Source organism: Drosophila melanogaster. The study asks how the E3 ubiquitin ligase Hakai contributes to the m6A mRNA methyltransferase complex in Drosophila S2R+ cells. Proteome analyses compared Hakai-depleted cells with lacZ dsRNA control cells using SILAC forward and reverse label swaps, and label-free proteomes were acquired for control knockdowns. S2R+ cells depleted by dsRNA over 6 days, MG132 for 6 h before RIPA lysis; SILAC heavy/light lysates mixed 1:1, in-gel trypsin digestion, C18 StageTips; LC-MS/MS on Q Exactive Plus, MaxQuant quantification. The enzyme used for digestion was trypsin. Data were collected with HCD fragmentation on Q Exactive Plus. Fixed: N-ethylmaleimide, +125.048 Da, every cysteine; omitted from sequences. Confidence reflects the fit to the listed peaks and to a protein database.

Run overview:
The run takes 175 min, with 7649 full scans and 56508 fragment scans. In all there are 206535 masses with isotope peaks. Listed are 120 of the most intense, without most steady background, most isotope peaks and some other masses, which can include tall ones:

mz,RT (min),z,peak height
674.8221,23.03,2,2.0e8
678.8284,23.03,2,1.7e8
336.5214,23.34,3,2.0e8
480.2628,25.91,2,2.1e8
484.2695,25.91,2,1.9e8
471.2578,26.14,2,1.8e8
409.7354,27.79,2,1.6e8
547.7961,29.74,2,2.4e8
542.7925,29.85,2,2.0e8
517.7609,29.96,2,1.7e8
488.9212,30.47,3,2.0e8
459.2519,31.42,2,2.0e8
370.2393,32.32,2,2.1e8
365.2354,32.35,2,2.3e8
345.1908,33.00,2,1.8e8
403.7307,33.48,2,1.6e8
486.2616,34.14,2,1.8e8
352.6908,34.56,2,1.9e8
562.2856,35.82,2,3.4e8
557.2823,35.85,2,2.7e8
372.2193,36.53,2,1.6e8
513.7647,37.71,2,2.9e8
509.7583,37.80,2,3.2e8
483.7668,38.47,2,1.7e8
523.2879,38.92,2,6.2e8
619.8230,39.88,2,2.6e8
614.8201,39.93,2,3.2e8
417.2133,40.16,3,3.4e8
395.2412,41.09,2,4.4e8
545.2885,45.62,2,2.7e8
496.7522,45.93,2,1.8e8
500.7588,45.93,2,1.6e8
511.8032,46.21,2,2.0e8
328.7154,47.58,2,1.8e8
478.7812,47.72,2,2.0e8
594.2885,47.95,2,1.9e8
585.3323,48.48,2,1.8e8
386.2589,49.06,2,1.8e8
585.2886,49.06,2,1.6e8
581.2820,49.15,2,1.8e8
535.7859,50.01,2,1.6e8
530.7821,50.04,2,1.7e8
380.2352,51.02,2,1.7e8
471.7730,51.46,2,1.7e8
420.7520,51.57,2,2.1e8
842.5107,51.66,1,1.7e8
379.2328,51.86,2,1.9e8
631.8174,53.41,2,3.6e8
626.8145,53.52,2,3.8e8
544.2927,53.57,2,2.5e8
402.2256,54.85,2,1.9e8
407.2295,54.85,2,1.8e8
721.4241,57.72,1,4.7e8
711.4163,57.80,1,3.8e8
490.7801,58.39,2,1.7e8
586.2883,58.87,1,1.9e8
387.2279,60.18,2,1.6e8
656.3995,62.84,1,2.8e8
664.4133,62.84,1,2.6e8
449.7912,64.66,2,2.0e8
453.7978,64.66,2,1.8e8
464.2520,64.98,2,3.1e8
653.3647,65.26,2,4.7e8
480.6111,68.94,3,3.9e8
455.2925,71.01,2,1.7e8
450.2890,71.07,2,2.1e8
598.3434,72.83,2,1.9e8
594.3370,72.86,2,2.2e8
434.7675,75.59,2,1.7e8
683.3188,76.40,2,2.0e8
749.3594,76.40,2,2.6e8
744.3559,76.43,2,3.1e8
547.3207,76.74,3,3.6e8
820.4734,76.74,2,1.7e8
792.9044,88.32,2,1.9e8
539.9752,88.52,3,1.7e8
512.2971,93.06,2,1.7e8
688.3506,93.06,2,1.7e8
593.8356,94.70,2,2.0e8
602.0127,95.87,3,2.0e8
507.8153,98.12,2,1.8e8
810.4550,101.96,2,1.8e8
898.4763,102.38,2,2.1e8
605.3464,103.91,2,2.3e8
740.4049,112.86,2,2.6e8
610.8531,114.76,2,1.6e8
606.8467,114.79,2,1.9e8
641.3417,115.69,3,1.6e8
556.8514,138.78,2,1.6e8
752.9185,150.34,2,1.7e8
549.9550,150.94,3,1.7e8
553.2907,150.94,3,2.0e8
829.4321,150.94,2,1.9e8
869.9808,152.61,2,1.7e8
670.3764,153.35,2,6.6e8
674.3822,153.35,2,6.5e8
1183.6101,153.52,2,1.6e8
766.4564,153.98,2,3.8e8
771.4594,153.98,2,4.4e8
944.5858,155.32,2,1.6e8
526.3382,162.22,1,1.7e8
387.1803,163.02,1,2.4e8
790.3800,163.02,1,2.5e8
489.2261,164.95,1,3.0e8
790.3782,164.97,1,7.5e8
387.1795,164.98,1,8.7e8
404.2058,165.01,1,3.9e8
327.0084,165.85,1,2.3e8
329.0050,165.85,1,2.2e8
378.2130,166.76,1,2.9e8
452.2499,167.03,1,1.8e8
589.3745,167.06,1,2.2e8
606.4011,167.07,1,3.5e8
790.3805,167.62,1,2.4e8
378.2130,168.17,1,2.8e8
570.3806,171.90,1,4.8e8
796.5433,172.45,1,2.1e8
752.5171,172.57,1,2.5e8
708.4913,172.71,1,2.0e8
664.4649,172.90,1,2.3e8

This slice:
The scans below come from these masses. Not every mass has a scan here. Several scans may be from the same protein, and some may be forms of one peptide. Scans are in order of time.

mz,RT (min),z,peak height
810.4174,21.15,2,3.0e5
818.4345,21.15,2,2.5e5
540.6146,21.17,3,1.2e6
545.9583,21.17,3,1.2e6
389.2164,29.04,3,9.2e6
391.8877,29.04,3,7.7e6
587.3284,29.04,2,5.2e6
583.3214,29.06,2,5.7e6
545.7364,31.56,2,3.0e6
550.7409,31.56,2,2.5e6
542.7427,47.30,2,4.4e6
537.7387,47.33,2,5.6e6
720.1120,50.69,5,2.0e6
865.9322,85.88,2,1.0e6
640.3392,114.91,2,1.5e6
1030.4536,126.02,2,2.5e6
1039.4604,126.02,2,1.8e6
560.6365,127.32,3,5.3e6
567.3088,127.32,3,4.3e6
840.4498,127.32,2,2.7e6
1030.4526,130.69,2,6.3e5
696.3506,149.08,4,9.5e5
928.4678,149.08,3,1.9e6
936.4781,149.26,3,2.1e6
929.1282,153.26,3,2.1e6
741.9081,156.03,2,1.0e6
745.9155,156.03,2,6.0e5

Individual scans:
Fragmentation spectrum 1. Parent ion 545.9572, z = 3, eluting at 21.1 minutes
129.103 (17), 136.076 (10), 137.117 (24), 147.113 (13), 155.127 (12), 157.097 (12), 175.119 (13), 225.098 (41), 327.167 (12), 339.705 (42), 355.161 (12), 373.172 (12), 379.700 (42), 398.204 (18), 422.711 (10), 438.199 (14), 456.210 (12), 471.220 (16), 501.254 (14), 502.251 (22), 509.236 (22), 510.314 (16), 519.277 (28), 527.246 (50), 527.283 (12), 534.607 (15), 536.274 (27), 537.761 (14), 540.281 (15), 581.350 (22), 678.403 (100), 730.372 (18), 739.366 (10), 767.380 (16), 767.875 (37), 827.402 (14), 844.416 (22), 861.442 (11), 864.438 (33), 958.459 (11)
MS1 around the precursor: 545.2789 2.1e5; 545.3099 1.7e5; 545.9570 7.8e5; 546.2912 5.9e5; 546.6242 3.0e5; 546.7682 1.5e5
Peak identities:
mz,ion
137.117,y1-H2O
155.127,y1
339.705,y7++
422.711,b8++
471.220,b9-NH3++
502.251,b5-NH3
510.314,y5
519.277,b5
540.281,prec-NH3+++
581.350,y6
678.403,y7
730.372,b7
844.416,b8
958.459,b9
Sequence: K[Label:13C(6)15N(2)]GPNNPNNNPAANGIK[Label:13C(6)15N(2)]
Confidence: high

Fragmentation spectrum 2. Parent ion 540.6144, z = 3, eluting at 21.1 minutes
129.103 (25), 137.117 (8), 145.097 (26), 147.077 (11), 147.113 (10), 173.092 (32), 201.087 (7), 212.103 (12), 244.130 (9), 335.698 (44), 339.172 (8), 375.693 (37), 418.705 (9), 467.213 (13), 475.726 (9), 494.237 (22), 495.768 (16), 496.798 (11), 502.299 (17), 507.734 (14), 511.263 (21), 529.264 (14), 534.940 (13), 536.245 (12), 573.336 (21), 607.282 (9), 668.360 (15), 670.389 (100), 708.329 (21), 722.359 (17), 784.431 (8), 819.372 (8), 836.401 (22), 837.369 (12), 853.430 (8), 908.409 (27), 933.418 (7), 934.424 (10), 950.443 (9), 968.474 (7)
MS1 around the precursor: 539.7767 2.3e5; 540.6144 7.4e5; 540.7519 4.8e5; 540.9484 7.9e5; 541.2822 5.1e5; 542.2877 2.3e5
Peak identities:
mz,ion
129.103,y1-H2O
147.113,y1
212.103,internal PN
335.698,y7++
418.705,b8++
467.213,b9-NH3++
475.726,b9++
494.237,b5-NH3
502.299,y5
511.263,b5
534.940,prec-NH3+++
573.336,y6
670.389,y7
722.359,b7
784.431,y8
819.372,b8-NH3
836.401,b8
933.418,b9-NH3
950.443,b9
Sequence: KGPNNPNNNPAANGIK
Confidence: high

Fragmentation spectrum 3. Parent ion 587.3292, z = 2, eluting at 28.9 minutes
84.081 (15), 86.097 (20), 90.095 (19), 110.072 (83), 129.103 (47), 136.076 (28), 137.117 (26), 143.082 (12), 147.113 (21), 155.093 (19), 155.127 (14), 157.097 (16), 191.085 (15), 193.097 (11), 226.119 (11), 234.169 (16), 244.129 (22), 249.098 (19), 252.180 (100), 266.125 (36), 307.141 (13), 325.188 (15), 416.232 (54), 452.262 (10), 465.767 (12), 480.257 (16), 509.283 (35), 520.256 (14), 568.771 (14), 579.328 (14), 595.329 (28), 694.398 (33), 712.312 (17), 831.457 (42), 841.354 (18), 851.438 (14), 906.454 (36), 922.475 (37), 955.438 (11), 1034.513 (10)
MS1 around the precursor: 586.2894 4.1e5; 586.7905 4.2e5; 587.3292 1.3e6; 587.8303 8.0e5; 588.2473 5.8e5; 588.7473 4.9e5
Peak identities:
mz,ion
110.072,immonium H
129.103,a2
137.117,y1-H2O
143.082,internal AA
155.127,y1
157.097,b2
226.119,b3-H2O
234.169,y2-H2O
244.129,b3
252.180,y2
325.188,b4-H2O
416.232,y8++
452.262,a5
465.767,y9++
480.257,b5
509.283,y10++
579.328,b6
595.329,y6
694.398,y7
831.457,y8
851.438,b9
922.475,b10
Sequence: GVSVHVSNAAPK[Label:13C(6)15N(2)]
Confidence: very high

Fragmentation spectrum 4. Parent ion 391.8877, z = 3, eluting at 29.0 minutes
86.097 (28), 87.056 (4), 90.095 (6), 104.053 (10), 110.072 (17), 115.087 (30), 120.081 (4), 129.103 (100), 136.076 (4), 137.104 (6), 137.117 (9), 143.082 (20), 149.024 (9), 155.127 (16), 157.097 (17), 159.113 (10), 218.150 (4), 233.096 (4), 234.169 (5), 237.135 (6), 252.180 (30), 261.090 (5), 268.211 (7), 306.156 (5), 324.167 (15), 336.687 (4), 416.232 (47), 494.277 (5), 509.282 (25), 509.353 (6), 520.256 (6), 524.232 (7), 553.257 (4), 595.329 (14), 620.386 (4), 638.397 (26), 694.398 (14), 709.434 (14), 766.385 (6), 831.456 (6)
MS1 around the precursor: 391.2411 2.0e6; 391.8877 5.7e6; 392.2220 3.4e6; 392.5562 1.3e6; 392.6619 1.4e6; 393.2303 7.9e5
The same neutral mass as scan 3, at another charge and at about the same time. Recurring here: that scan's b2, y1, y2, y6, y7, y8, y8++ and y10++.
Peak identities:
mz,ion
87.056,immonium N
110.072,immonium H
115.087,internal AA-CO
129.103,a2
137.117,y1-H2O
143.082,internal AA
155.127,y1
157.097,b2
234.169,y2-H2O
237.135,internal VH
252.180,y2
306.156,internal SVH-H2O
324.167,internal SVH
416.232,y8++
509.282,y10++
595.329,y6
694.398,y7
831.456,y8
Sequence: GVSVHVSNAAPK[Label:13C(6)15N(2)]
Confidence: very high

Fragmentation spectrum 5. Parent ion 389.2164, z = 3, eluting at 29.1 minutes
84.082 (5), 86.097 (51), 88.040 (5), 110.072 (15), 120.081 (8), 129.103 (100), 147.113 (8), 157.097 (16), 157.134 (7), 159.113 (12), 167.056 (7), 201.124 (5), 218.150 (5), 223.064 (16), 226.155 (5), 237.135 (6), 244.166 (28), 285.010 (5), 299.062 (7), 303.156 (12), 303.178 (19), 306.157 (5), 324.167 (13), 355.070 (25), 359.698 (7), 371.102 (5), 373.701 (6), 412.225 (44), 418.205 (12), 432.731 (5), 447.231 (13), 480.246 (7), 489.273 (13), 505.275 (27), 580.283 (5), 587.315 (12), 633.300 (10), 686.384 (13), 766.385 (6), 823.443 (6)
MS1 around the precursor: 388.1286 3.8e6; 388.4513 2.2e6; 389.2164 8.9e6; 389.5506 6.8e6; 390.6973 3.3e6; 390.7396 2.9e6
Relative to scan 4, the neutral mass is about 8.01 Da lighter. Shared peaks include scan 4's b2. Shifted by that mass: scan 4's y1 to 147.113, y2 to 244.166, y6 to 587.315, y7 to 686.384, y8 to 823.443.
Peak identities:
mz,ion
84.082,immonium K-NH3
110.072,immonium H
129.103,a2
147.113,y1
157.097,b2
226.155,y2-H2O
237.135,internal VH
244.166,y2
306.157,internal SVH-H2O
324.167,internal SVH
412.225,y8++
505.275,y10++
587.315,y6
686.384,y7
823.443,y8
Sequence: GVSVHVSNAAPK
Confidence: very high

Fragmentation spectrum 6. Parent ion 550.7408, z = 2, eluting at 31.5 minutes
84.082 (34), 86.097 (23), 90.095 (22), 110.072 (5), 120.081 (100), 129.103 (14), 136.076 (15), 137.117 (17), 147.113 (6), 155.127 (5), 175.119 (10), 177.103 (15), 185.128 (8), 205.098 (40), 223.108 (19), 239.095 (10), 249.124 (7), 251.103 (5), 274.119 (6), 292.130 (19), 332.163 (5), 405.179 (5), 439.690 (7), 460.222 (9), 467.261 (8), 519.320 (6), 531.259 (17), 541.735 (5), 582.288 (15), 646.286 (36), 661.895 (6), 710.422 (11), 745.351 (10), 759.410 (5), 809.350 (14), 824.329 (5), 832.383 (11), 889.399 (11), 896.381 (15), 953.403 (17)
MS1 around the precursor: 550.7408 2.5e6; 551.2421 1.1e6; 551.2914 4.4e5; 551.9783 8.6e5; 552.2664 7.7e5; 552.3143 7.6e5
Peak identities:
mz,ion
120.081,immonium F
136.076,immonium Y
177.103,a2
185.128,y1
205.098,b2
223.108,internal SY-CO
251.103,internal SY
274.119,b3-H2O
292.130,b3
332.163,y2
405.179,y6++
439.690,y7-H2O++
460.222,y3
467.261,y4-CH4SO
531.259,y4
541.735,prec-H2O++
582.288,y5-CH4SO
646.286,y5
745.351,y6-CH4SO
809.350,y6
832.383,y7-CH4SO
889.399,y8-CH4SO
896.381,y7
953.403,y8
Sequence: FGSYDAQM[Oxidation]R[Label:13C(6)15N(4)]
Confidence: very high

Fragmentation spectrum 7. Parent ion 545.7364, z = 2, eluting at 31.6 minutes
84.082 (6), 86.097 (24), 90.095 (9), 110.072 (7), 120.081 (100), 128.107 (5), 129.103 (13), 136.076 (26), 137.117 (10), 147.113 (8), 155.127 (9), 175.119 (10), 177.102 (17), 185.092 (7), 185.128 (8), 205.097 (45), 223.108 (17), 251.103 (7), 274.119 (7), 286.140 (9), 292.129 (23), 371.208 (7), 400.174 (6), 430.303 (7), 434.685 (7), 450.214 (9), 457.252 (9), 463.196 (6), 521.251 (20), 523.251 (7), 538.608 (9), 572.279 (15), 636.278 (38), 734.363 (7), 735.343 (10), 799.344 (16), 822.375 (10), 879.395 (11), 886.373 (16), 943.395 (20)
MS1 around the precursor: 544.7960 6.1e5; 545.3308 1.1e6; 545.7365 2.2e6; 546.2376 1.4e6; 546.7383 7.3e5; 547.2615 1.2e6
Relative to scan 6, the neutral mass is about 10.01 Da lighter. Recurring here: that scan's b2 and b3. Moved by the same mass: that scan's y1 to 175.119, y3 to 450.214, y4 to 521.251, y5 to 636.278, y6 to 799.344.
Peak identities:
mz,ion
120.081,immonium F
136.076,immonium Y
175.119,y1
177.102,a2
205.097,b2
223.108,internal SY-CO
251.103,internal SY
274.119,b3-H2O
292.129,b3
400.174,y6++
434.685,y7-H2O++
450.214,y3
457.252,y4-CH4SO
463.196,y8-H2O++
521.251,y4
572.279,y5-CH4SO
636.278,y5
735.343,y6-CH4SO
799.344,y6
822.375,y7-CH4SO
879.395,y8-CH4SO
886.373,y7
943.395,y8
Sequence: FGSYDAQM[Oxidation]R
Confidence: very high

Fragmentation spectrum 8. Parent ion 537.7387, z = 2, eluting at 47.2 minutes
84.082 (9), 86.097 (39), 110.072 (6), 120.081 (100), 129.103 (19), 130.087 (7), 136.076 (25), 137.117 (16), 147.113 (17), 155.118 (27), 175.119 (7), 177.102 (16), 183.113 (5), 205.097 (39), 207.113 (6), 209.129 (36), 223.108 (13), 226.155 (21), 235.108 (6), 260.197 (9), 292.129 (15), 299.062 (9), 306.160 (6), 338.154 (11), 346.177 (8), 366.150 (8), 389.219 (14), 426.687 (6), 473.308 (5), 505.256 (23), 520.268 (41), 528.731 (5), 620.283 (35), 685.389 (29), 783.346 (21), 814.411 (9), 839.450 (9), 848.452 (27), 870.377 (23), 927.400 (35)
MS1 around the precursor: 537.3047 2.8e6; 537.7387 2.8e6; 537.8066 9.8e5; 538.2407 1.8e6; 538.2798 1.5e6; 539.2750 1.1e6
Compared with scan 7, the neutral mass is about 16.00 Da lighter. Shared peaks include scan 7's b2, b3 and y1. Moved by the same mass: scan 7's y4 to 505.256, y5 to 620.283, y6 to 783.346, y7 to 870.377, y8 to 927.400.
Peak identities:
mz,ion
120.081,immonium F
136.076,immonium Y
175.119,y1
177.102,a2
205.097,b2
292.129,b3
306.160,y2
426.687,y7-H2O++
505.256,y4
528.731,prec-H2O++
620.283,y5
783.346,y6
870.377,y7
927.400,y8
Sequence: FGSYDAQMR
Confidence: very high

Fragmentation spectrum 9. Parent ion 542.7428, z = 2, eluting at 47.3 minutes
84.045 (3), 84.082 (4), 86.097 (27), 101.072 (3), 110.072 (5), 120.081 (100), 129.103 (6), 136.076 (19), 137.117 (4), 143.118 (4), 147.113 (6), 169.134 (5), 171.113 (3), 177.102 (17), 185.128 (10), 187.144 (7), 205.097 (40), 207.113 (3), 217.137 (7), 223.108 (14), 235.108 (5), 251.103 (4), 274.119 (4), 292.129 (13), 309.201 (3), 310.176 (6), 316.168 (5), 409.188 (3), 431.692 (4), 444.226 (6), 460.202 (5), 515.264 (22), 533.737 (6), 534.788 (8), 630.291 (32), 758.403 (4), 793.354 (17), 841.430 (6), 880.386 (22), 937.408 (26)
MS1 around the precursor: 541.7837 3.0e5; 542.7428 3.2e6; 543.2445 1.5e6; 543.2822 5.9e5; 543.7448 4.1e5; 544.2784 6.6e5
Against scan 8, this peptide measures about 10.01 Da heavier. The peaks in common include that scan's b2 and b3. Shifted by that mass: that scan's y1 to 185.128, y2 to 316.168, y4 to 515.264, y5 to 630.291, y6 to 793.354.
Peak identities:
mz,ion
84.045,immonium Q-NH3
101.072,immonium Q
120.081,immonium F
136.076,immonium Y
177.102,a2
185.128,y1
205.097,b2
223.108,internal SY-CO
251.103,internal SY
274.119,b3-H2O
292.129,b3
316.168,y2
431.692,y7-H2O++
444.226,y3
460.202,y8-H2O++
515.264,y4
533.737,prec-H2O++
630.291,y5
793.354,y6
880.386,y7
937.408,y8
Sequence: FGSYDAQMR[Label:13C(6)15N(4)]
Confidence: very high

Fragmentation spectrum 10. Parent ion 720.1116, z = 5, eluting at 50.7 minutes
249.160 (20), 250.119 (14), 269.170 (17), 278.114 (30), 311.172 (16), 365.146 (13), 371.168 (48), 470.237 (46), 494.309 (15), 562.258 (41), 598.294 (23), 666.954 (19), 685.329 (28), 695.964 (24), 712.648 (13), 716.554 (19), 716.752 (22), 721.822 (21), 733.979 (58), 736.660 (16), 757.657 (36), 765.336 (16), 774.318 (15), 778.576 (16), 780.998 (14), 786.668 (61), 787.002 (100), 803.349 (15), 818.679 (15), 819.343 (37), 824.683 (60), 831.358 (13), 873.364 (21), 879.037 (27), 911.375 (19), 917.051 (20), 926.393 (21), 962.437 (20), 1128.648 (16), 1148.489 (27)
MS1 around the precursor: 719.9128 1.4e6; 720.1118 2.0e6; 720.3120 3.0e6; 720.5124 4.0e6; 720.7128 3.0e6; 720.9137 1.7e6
Peak identities:
mz,ion
250.119,internal YN-CO
278.114,internal YN
365.146,internal SYN
371.168,b3
470.237,b4
562.258,y10++
598.294,b5
666.954,y17+++
685.329,b6
695.964,y18+++
733.979,y19+++
757.657,y20+++
786.668,y21+++
787.002,y21+++ iso1
824.683,y22+++
831.358,b7-NH3
879.037,y23+++
917.051,y24+++
926.393,y16++
962.437,b8
Sequence: NQQVQSYNYNSANSFGM[Oxidation]HSYHPQGNHM[Oxidation]NPGR
Confidence: high

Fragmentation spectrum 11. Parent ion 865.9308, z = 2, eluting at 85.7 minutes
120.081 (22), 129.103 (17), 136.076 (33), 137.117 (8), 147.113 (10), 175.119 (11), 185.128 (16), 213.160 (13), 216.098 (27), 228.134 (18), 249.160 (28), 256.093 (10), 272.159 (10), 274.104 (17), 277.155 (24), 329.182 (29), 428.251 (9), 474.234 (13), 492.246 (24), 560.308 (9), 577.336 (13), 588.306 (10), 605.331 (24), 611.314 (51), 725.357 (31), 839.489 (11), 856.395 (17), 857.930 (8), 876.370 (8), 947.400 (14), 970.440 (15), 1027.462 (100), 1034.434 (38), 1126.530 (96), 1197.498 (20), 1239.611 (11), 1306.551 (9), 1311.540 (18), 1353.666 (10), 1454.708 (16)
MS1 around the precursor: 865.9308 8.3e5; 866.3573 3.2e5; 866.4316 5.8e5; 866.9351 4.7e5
Peak identities: no ion series assigned
Sequence: unknown

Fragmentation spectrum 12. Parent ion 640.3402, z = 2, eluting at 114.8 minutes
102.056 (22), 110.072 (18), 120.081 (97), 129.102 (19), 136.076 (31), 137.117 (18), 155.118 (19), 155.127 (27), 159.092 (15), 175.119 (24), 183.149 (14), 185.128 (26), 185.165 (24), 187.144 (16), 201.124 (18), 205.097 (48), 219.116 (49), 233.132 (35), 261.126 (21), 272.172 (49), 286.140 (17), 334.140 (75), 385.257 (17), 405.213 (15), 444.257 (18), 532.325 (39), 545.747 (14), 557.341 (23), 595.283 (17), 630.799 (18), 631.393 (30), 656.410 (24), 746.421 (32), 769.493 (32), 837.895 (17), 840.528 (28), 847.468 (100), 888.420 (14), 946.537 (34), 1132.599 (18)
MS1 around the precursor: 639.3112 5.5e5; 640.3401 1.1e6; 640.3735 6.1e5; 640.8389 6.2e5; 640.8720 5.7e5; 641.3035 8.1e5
Peak identities:
mz,ion
102.056,immonium E
120.081,immonium F
175.119,y1
201.124,internal VT
205.097,b2
272.172,y2
286.140,internal GEV
334.140,b3
385.257,y3
532.325,y4
631.393,y5
746.421,y6
847.468,y7
946.537,y8
1132.599,y10
Sequence: FGEVTDVFIPR
Confidence: very high

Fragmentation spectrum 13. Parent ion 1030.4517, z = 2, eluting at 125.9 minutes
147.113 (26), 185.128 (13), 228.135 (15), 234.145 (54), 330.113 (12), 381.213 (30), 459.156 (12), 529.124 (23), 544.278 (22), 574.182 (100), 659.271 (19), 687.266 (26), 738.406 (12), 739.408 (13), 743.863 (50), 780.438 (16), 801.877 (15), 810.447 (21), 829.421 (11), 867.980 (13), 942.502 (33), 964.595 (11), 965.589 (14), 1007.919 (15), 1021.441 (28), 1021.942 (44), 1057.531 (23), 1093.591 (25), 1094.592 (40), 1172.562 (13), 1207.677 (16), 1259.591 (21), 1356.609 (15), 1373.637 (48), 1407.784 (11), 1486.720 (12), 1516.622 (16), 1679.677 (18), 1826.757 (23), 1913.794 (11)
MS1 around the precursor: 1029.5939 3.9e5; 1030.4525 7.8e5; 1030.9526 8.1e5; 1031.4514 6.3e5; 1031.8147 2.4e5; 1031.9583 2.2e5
Peak identities:
mz,ion
147.113,y1
228.135,internal IN
234.145,y2
330.113,b2
381.213,y3
459.156,b3
544.278,y4
574.182,b4
659.271,a5
687.266,b5
743.863,y12++
829.421,y6
942.502,y7
1021.441,prec-H2O++
1021.942,prec-NH3++
1057.531,y8
1172.562,y9
1259.591,y10
1356.609,y11-NH3
1373.637,y11
1486.720,y12
1516.622,b12
1679.677,b13
1826.757,b14
1913.794,b15
Sequence: CTEDINSDDLREYFSK
Confidence: very high

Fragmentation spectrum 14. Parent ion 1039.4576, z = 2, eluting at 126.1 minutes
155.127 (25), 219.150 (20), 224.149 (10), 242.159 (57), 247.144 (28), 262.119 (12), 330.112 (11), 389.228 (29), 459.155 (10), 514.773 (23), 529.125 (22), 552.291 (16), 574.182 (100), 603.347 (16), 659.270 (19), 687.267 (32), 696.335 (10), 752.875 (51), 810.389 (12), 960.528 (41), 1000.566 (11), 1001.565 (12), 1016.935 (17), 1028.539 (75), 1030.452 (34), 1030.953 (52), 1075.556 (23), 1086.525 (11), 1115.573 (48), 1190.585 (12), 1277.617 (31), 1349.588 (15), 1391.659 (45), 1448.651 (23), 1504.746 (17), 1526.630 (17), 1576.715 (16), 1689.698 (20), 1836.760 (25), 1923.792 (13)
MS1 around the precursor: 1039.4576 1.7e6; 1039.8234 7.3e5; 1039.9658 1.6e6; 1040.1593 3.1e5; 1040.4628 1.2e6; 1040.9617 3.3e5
Relative to scan 13, the neutral mass is about 18.01 Da heavier. The peaks in common include that scan's b2, b3, b4 and b5. Moved by the same mass: that scan's y7 to 960.528, y8 to 1075.556, y9 to 1190.585, y10 to 1277.617, y11 to 1391.659.
Peak identities:
mz,ion
155.127,y1
224.149,y2-H2O
242.159,y2
330.112,b2
389.228,y3
459.155,b3
552.291,y4
574.182,b4
659.270,a5
687.267,b5
696.335,y11++
752.875,y12++
810.389,y13++
960.528,y7
1030.452,prec-H2O++
1030.953,prec-NH3++
1075.556,y8
1190.585,y9
1277.617,y10
1391.659,y11
1504.746,y12
1526.630,b12
1689.698,b13
1836.760,b14
1923.792,b15
Sequence: CTEDINSDDLR[Label:13C(6)15N(4)]EYFSK[Label:13C(6)15N(2)]
Confidence: high

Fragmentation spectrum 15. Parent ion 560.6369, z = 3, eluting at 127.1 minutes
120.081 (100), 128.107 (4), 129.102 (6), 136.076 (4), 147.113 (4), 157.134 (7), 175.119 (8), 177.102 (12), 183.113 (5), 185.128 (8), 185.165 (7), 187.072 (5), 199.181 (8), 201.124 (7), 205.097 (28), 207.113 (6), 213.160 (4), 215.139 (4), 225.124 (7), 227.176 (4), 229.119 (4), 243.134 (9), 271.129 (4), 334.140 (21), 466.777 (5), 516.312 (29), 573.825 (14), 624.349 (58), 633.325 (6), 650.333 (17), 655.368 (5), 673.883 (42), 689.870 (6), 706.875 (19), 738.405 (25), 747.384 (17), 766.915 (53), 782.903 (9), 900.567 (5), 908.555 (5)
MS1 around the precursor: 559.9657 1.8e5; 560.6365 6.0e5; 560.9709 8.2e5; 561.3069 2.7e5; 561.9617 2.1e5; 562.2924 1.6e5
Compared with scan 12, the neutral mass is about 400.22 Da heavier. Shared peaks include scan 12's b2, b3 and y1.
Peak identities:
mz,ion
120.081,immonium F
175.119,y1
177.102,a2
183.113,internal VT-H2O
187.072,internal GE
201.124,internal VT
205.097,b2
229.119,internal EV
334.140,b3
466.777,y7++
516.312,y8++
573.825,y9++
624.349,y10++
655.368,y5-NH3
673.883,y11++
738.405,y12++
766.915,y13++
Sequence: FGEVTDVFIPRPFR
Confidence: very high

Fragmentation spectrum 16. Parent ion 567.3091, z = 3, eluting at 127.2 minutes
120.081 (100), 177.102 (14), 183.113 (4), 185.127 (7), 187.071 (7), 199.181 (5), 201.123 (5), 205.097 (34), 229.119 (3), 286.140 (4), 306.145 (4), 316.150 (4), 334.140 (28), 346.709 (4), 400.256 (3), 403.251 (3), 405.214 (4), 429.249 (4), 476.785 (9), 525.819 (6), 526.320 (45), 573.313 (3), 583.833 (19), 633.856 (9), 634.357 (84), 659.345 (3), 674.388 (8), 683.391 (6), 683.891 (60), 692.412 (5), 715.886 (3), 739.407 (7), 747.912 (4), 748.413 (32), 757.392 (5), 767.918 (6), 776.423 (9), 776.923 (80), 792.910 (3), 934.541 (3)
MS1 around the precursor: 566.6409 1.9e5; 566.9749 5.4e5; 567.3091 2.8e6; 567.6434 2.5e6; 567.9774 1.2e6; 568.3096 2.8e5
Against scan 15, this peptide measures about 20.02 Da heavier. The peaks in common include scan 15's b2 and b3. Shifted by that mass, divided by the ion's charge: that scan's y7++ to 476.785, y8++ to 526.320, y9++ to 583.833, y10++ to 634.357, y11++ to 683.891.
Peak identities:
mz,ion
120.081,immonium F
177.102,a2
183.113,internal VT-H2O
185.127,y1
187.071,internal GE
201.123,internal VT
205.097,b2
229.119,internal EV
286.140,internal GEV
306.145,a3
316.150,internal VTD
334.140,b3
346.709,y5++
403.251,y6++
429.249,y3
476.785,y7++
526.320,y8++
583.833,y9++
634.357,y10++
683.891,y11++
692.412,y5
739.407,y12-H2O++
748.413,y12++
767.918,y13-H2O++
776.923,y13++
Sequence: FGEVTDVFIPR[Label:13C(6)15N(4)]PFR[Label:13C(6)15N(4)]
Confidence: very high

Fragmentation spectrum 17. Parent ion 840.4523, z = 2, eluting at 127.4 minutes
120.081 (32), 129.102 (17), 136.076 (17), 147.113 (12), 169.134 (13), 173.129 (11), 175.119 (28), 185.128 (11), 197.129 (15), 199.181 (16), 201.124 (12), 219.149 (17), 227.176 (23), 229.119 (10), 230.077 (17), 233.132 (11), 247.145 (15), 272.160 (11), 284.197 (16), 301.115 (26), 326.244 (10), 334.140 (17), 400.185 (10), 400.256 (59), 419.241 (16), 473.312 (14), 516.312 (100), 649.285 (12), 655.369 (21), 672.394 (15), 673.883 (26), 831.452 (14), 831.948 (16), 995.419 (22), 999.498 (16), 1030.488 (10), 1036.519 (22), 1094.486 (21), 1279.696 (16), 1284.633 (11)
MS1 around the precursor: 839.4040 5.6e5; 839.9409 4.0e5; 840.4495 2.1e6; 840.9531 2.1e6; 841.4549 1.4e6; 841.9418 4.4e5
Same neutral mass as scan 15, at another charge and at about the same time. Recurring here: that scan's b3, y1, y8++ and y11++.
Peak identities:
mz,ion
120.081,immonium F
175.119,y1
334.140,b3
419.241,y3
516.312,y8++
649.285,b6
655.369,y5-NH3
672.394,y5
673.883,y11++
831.452,prec-H2O++
831.948,prec-H2O++ iso1
Sequence: FGEVTDVFIPRPFR
Confidence: high

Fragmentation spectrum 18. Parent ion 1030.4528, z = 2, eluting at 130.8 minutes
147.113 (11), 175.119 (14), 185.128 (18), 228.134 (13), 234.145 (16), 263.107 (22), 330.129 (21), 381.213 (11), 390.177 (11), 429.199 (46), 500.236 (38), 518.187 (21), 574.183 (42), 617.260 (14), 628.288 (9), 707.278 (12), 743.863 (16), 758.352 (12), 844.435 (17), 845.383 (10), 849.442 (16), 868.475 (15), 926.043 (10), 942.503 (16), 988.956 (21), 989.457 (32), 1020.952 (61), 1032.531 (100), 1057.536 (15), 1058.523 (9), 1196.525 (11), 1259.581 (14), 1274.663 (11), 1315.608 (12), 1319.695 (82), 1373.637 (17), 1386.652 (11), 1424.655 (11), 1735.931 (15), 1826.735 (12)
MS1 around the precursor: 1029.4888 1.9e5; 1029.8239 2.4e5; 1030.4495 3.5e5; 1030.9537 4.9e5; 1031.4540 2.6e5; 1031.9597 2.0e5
The same precursor as scan 13, but 5 min later. The peaks in common include scan 13's y1, y2, y3, y7, y8, y10, y11 and y12++.
Peak identities:
mz,ion
147.113,y1
234.145,y2
381.213,y3
574.183,b4
743.863,y12++
942.503,y7
1057.536,y8
1259.581,y10
1373.637,y11
1826.735,b14
Sequence: CTEDINSDDLREYFSK
Confidence: very high

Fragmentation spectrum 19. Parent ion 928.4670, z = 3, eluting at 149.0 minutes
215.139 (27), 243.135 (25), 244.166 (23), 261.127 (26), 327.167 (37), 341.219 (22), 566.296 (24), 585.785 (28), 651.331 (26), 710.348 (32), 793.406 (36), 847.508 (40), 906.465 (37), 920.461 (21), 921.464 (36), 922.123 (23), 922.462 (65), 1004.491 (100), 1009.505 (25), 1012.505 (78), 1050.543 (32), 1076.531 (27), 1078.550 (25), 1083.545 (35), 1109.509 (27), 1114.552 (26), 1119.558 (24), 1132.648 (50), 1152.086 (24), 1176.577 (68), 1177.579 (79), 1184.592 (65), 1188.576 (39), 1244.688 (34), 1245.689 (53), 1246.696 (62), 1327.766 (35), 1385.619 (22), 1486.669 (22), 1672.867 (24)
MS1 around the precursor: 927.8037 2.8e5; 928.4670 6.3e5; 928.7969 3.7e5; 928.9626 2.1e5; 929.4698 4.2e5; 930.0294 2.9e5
Peak identities:
mz,ion
847.508,y7
906.465,prec-CH4SO+++
922.123,prec-NH3+++
922.462,prec-NH3+++ iso1
1109.509,b9
1132.648,y10
1152.086,y19-H2O++
1385.619,b11
1486.669,b12
1672.867,y14
Sequence: TTEESLREYFETYGEVLM[Oxidation]AQIKK at M+2
Confidence: low

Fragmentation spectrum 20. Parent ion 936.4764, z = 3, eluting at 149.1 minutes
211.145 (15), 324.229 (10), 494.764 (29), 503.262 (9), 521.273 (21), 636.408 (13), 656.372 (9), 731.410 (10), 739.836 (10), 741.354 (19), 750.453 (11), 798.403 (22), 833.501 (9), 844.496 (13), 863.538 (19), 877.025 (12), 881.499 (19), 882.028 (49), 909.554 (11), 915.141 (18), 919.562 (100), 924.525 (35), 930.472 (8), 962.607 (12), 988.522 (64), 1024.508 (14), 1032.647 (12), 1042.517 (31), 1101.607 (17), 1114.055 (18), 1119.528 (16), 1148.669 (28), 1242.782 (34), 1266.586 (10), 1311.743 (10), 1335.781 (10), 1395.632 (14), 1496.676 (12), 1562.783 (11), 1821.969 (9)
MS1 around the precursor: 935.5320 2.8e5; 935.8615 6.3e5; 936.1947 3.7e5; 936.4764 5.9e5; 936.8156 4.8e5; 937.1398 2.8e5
Peak identities:
mz,ion
656.372,y11++
739.836,b12-H2O++
750.453,y6
863.538,y7
915.141,prec-CH4SO+++
930.472,prec-H2O+++
962.607,y8
1119.528,b9
1148.669,y10
1266.586,b10
1311.743,y11
1395.632,b11
1496.676,b12
Sequence: TTEESLR[Label:13C(6)15N(4)]EYFETYGEVLM[Oxidation]AQIK[Label:13C(6)15N(2)]K[Label:13C(6)15N(2)]
Confidence: high

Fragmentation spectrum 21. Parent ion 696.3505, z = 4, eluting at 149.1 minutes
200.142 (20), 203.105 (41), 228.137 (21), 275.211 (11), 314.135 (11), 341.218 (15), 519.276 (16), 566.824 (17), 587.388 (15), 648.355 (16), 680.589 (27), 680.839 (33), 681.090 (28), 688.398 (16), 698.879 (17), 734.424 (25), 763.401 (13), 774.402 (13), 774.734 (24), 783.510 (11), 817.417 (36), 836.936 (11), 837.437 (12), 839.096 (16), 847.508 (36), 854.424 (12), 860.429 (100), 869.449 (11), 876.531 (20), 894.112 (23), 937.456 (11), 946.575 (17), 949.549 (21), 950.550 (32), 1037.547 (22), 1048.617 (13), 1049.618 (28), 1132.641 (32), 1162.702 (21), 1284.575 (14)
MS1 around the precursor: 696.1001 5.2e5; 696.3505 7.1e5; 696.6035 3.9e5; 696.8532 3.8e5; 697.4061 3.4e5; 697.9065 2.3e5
Peak identities:
mz,ion
203.105,b2
275.211,y2
314.135,b3-H2O
566.824,y10++
587.388,y5
648.355,y11++
698.879,y12++
734.424,y6
763.401,y13++
774.402,y19+++
774.734,y19+++ iso1
783.510,y7-CH4SO
836.936,y14++
837.437,y14++ iso1
847.508,y7
860.429,y21+++
894.112,y22+++
946.575,y8
1132.641,y10
Sequence: TTEESLREYFETYGEVLM[Oxidation]AQIKK at M+1
Confidence: very high

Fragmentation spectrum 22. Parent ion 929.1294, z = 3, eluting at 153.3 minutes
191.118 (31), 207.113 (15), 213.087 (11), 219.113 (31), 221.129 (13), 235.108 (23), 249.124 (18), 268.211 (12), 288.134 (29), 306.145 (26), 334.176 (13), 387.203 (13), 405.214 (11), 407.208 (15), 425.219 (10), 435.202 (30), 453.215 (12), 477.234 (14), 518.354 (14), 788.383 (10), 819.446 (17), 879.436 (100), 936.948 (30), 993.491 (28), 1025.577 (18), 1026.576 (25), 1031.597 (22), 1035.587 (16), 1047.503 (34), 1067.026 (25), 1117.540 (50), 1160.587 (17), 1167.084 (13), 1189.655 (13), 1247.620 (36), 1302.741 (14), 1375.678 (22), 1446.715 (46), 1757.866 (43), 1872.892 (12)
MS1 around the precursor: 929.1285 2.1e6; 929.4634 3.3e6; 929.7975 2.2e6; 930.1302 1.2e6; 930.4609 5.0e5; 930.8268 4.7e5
Peak identities:
mz,ion
191.118,a2
207.113,internal FS-CO
213.087,internal DP
219.113,b2
221.129,internal TF-CO
235.108,internal FS
249.124,internal TF
268.211,y2
288.134,b3-H2O
306.145,b3
334.176,internal SFV
425.219,a4
435.202,b4-H2O
453.215,b4
477.234,internal TFLD
518.354,y4
819.446,y7
879.436,y15++
936.948,y16++
993.491,y17++
1047.503,y8
1067.026,y18++
1117.540,y19++
1160.587,y9
1167.084,y20++
1247.620,y10
1375.678,y11
1446.715,y12
1757.866,y15
1872.892,y16
Sequence: AFSFVTFLDPDVAQSLCGEDHIIK[Label:13C(6)15N(2)]
Confidence: very high

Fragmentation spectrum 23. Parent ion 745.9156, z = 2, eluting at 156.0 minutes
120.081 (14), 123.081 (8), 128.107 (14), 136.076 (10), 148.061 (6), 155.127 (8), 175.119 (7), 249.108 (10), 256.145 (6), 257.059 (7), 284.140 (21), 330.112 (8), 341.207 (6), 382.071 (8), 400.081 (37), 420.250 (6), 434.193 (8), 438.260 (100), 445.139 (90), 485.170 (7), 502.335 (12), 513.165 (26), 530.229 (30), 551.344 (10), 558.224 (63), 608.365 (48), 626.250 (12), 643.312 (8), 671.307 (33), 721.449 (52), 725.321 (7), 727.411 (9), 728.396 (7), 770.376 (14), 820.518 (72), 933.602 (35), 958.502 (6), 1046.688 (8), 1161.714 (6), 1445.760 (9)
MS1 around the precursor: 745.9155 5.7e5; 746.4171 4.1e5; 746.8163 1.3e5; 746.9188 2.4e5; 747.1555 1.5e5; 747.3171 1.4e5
Peak identities:
mz,ion
155.127,y1
256.145,internal PW-CO
284.140,internal PW
330.112,b2
341.207,y2
420.250,y3-H2O
438.260,y3
445.139,b3
530.229,a4
551.344,y4
558.224,b4
608.365,y5
643.312,a5
671.307,b5
721.449,y6
770.376,b6
820.518,y7
933.602,y8
1046.688,y9
1161.714,y10
Sequence: CTDLIVLGLPWK[Label:13C(6)15N(2)]
Confidence: very high

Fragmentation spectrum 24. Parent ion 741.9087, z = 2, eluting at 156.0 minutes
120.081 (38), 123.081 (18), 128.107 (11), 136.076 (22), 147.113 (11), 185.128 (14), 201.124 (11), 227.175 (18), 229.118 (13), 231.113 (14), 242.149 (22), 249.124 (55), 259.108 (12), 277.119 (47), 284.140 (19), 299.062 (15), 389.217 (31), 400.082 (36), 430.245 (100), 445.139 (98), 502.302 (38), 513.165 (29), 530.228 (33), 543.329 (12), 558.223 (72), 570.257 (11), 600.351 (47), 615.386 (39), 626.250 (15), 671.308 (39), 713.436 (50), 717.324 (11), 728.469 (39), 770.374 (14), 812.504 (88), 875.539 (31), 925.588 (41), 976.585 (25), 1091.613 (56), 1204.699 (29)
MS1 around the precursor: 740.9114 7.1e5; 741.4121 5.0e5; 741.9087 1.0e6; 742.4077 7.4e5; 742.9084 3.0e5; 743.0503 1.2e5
Relative to scan 23, this peptide measures about 8.01 Da lighter. The peaks in common include scan 23's b3, b4, b5 and b6. Shifted by that mass: scan 23's y1 to 147.113, y3 to 430.245, y4 to 543.329, y5 to 600.351, y6 to 713.436.
Peak identities:
mz,ion
147.113,y1
201.124,internal DL-CO
227.175,internal LI
229.118,internal DL
284.140,internal PW
430.245,y3
445.139,b3
530.228,a4
543.329,y4
558.223,b4
600.351,y5
671.308,b5
713.436,y6
770.374,b6
812.504,y7
925.588,y8
Sequence: CTDLIVLGLPWK
Confidence: very high

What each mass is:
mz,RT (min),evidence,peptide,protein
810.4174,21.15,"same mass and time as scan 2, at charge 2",KGPNNPNNNPAANGIK,TBPH
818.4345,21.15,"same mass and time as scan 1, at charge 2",K[Label:13C(6)15N(2)]GPNNPNNNPAANGIK[Label:13C(6)15N(2)],TBPH
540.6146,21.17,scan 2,KGPNNPNNNPAANGIK,TBPH
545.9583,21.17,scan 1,K[Label:13C(6)15N(2)]GPNNPNNNPAANGIK[Label:13C(6)15N(2)],TBPH
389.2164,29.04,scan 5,GVSVHVSNAAPK,TBPH
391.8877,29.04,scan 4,GVSVHVSNAAPK[Label:13C(6)15N(2)],TBPH
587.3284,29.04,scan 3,GVSVHVSNAAPK[Label:13C(6)15N(2)],TBPH
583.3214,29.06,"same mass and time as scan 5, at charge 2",GVSVHVSNAAPK,TBPH
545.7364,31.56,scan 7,FGSYDAQM[Oxidation]R,TBPH
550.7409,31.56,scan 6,FGSYDAQM[Oxidation]R[Label:13C(6)15N(4)],TBPH
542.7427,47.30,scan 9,FGSYDAQMR[Label:13C(6)15N(4)],TBPH
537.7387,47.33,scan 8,FGSYDAQMR,TBPH
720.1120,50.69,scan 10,NQQVQSYNYNSANSFGM[Oxidation]HSYHPQGNHM[Oxidation]NPGR,TBPH
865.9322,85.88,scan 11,unlabelled,-
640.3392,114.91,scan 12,FGEVTDVFIPR,TBPH
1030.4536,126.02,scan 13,CTEDINSDDLREYFSK,TBPH
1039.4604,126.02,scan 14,CTEDINSDDLR[Label:13C(6)15N(4)]EYFSK[Label:13C(6)15N(2)],TBPH
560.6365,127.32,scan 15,FGEVTDVFIPRPFR,TBPH
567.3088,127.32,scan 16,FGEVTDVFIPR[Label:13C(6)15N(4)]PFR[Label:13C(6)15N(4)],TBPH
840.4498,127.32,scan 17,FGEVTDVFIPRPFR,TBPH
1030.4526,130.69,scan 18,CTEDINSDDLREYFSK,TBPH
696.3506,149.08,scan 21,TTEESLREYFETYGEVLM[Oxidation]AQIKK at M+1,TBPH
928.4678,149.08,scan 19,TTEESLREYFETYGEVLM[Oxidation]AQIKK at M+2 (uncertain),"TBPH, if the peptide is right"
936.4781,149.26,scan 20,TTEESLR[Label:13C(6)15N(4)]EYFETYGEVLM[Oxidation]AQIK[Label:13C(6)15N(2)]K[Label:13C(6)15N(2)],TBPH
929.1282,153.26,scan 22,AFSFVTFLDPDVAQSLCGEDHIIK[Label:13C(6)15N(2)],TBPH
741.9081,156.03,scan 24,CTDLIVLGLPWK,TBPH
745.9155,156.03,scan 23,CTDLIVLGLPWK[Label:13C(6)15N(2)],TBPH

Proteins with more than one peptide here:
- Scans 1, 2, 3, 4, 5, 6, 7, 8, 9, 10, 12, 13, 14, 15, 16, 17, 18, 20, 21, 22, 23 and 24: 10 peptides of TAR DNA-binding protein 43 (TBPH, Q8SXP8). These scans cover residues 106-140, 155-163, 199-264, 270-300 and 486-501 of its 531 residues. Scan 19 may belong here too.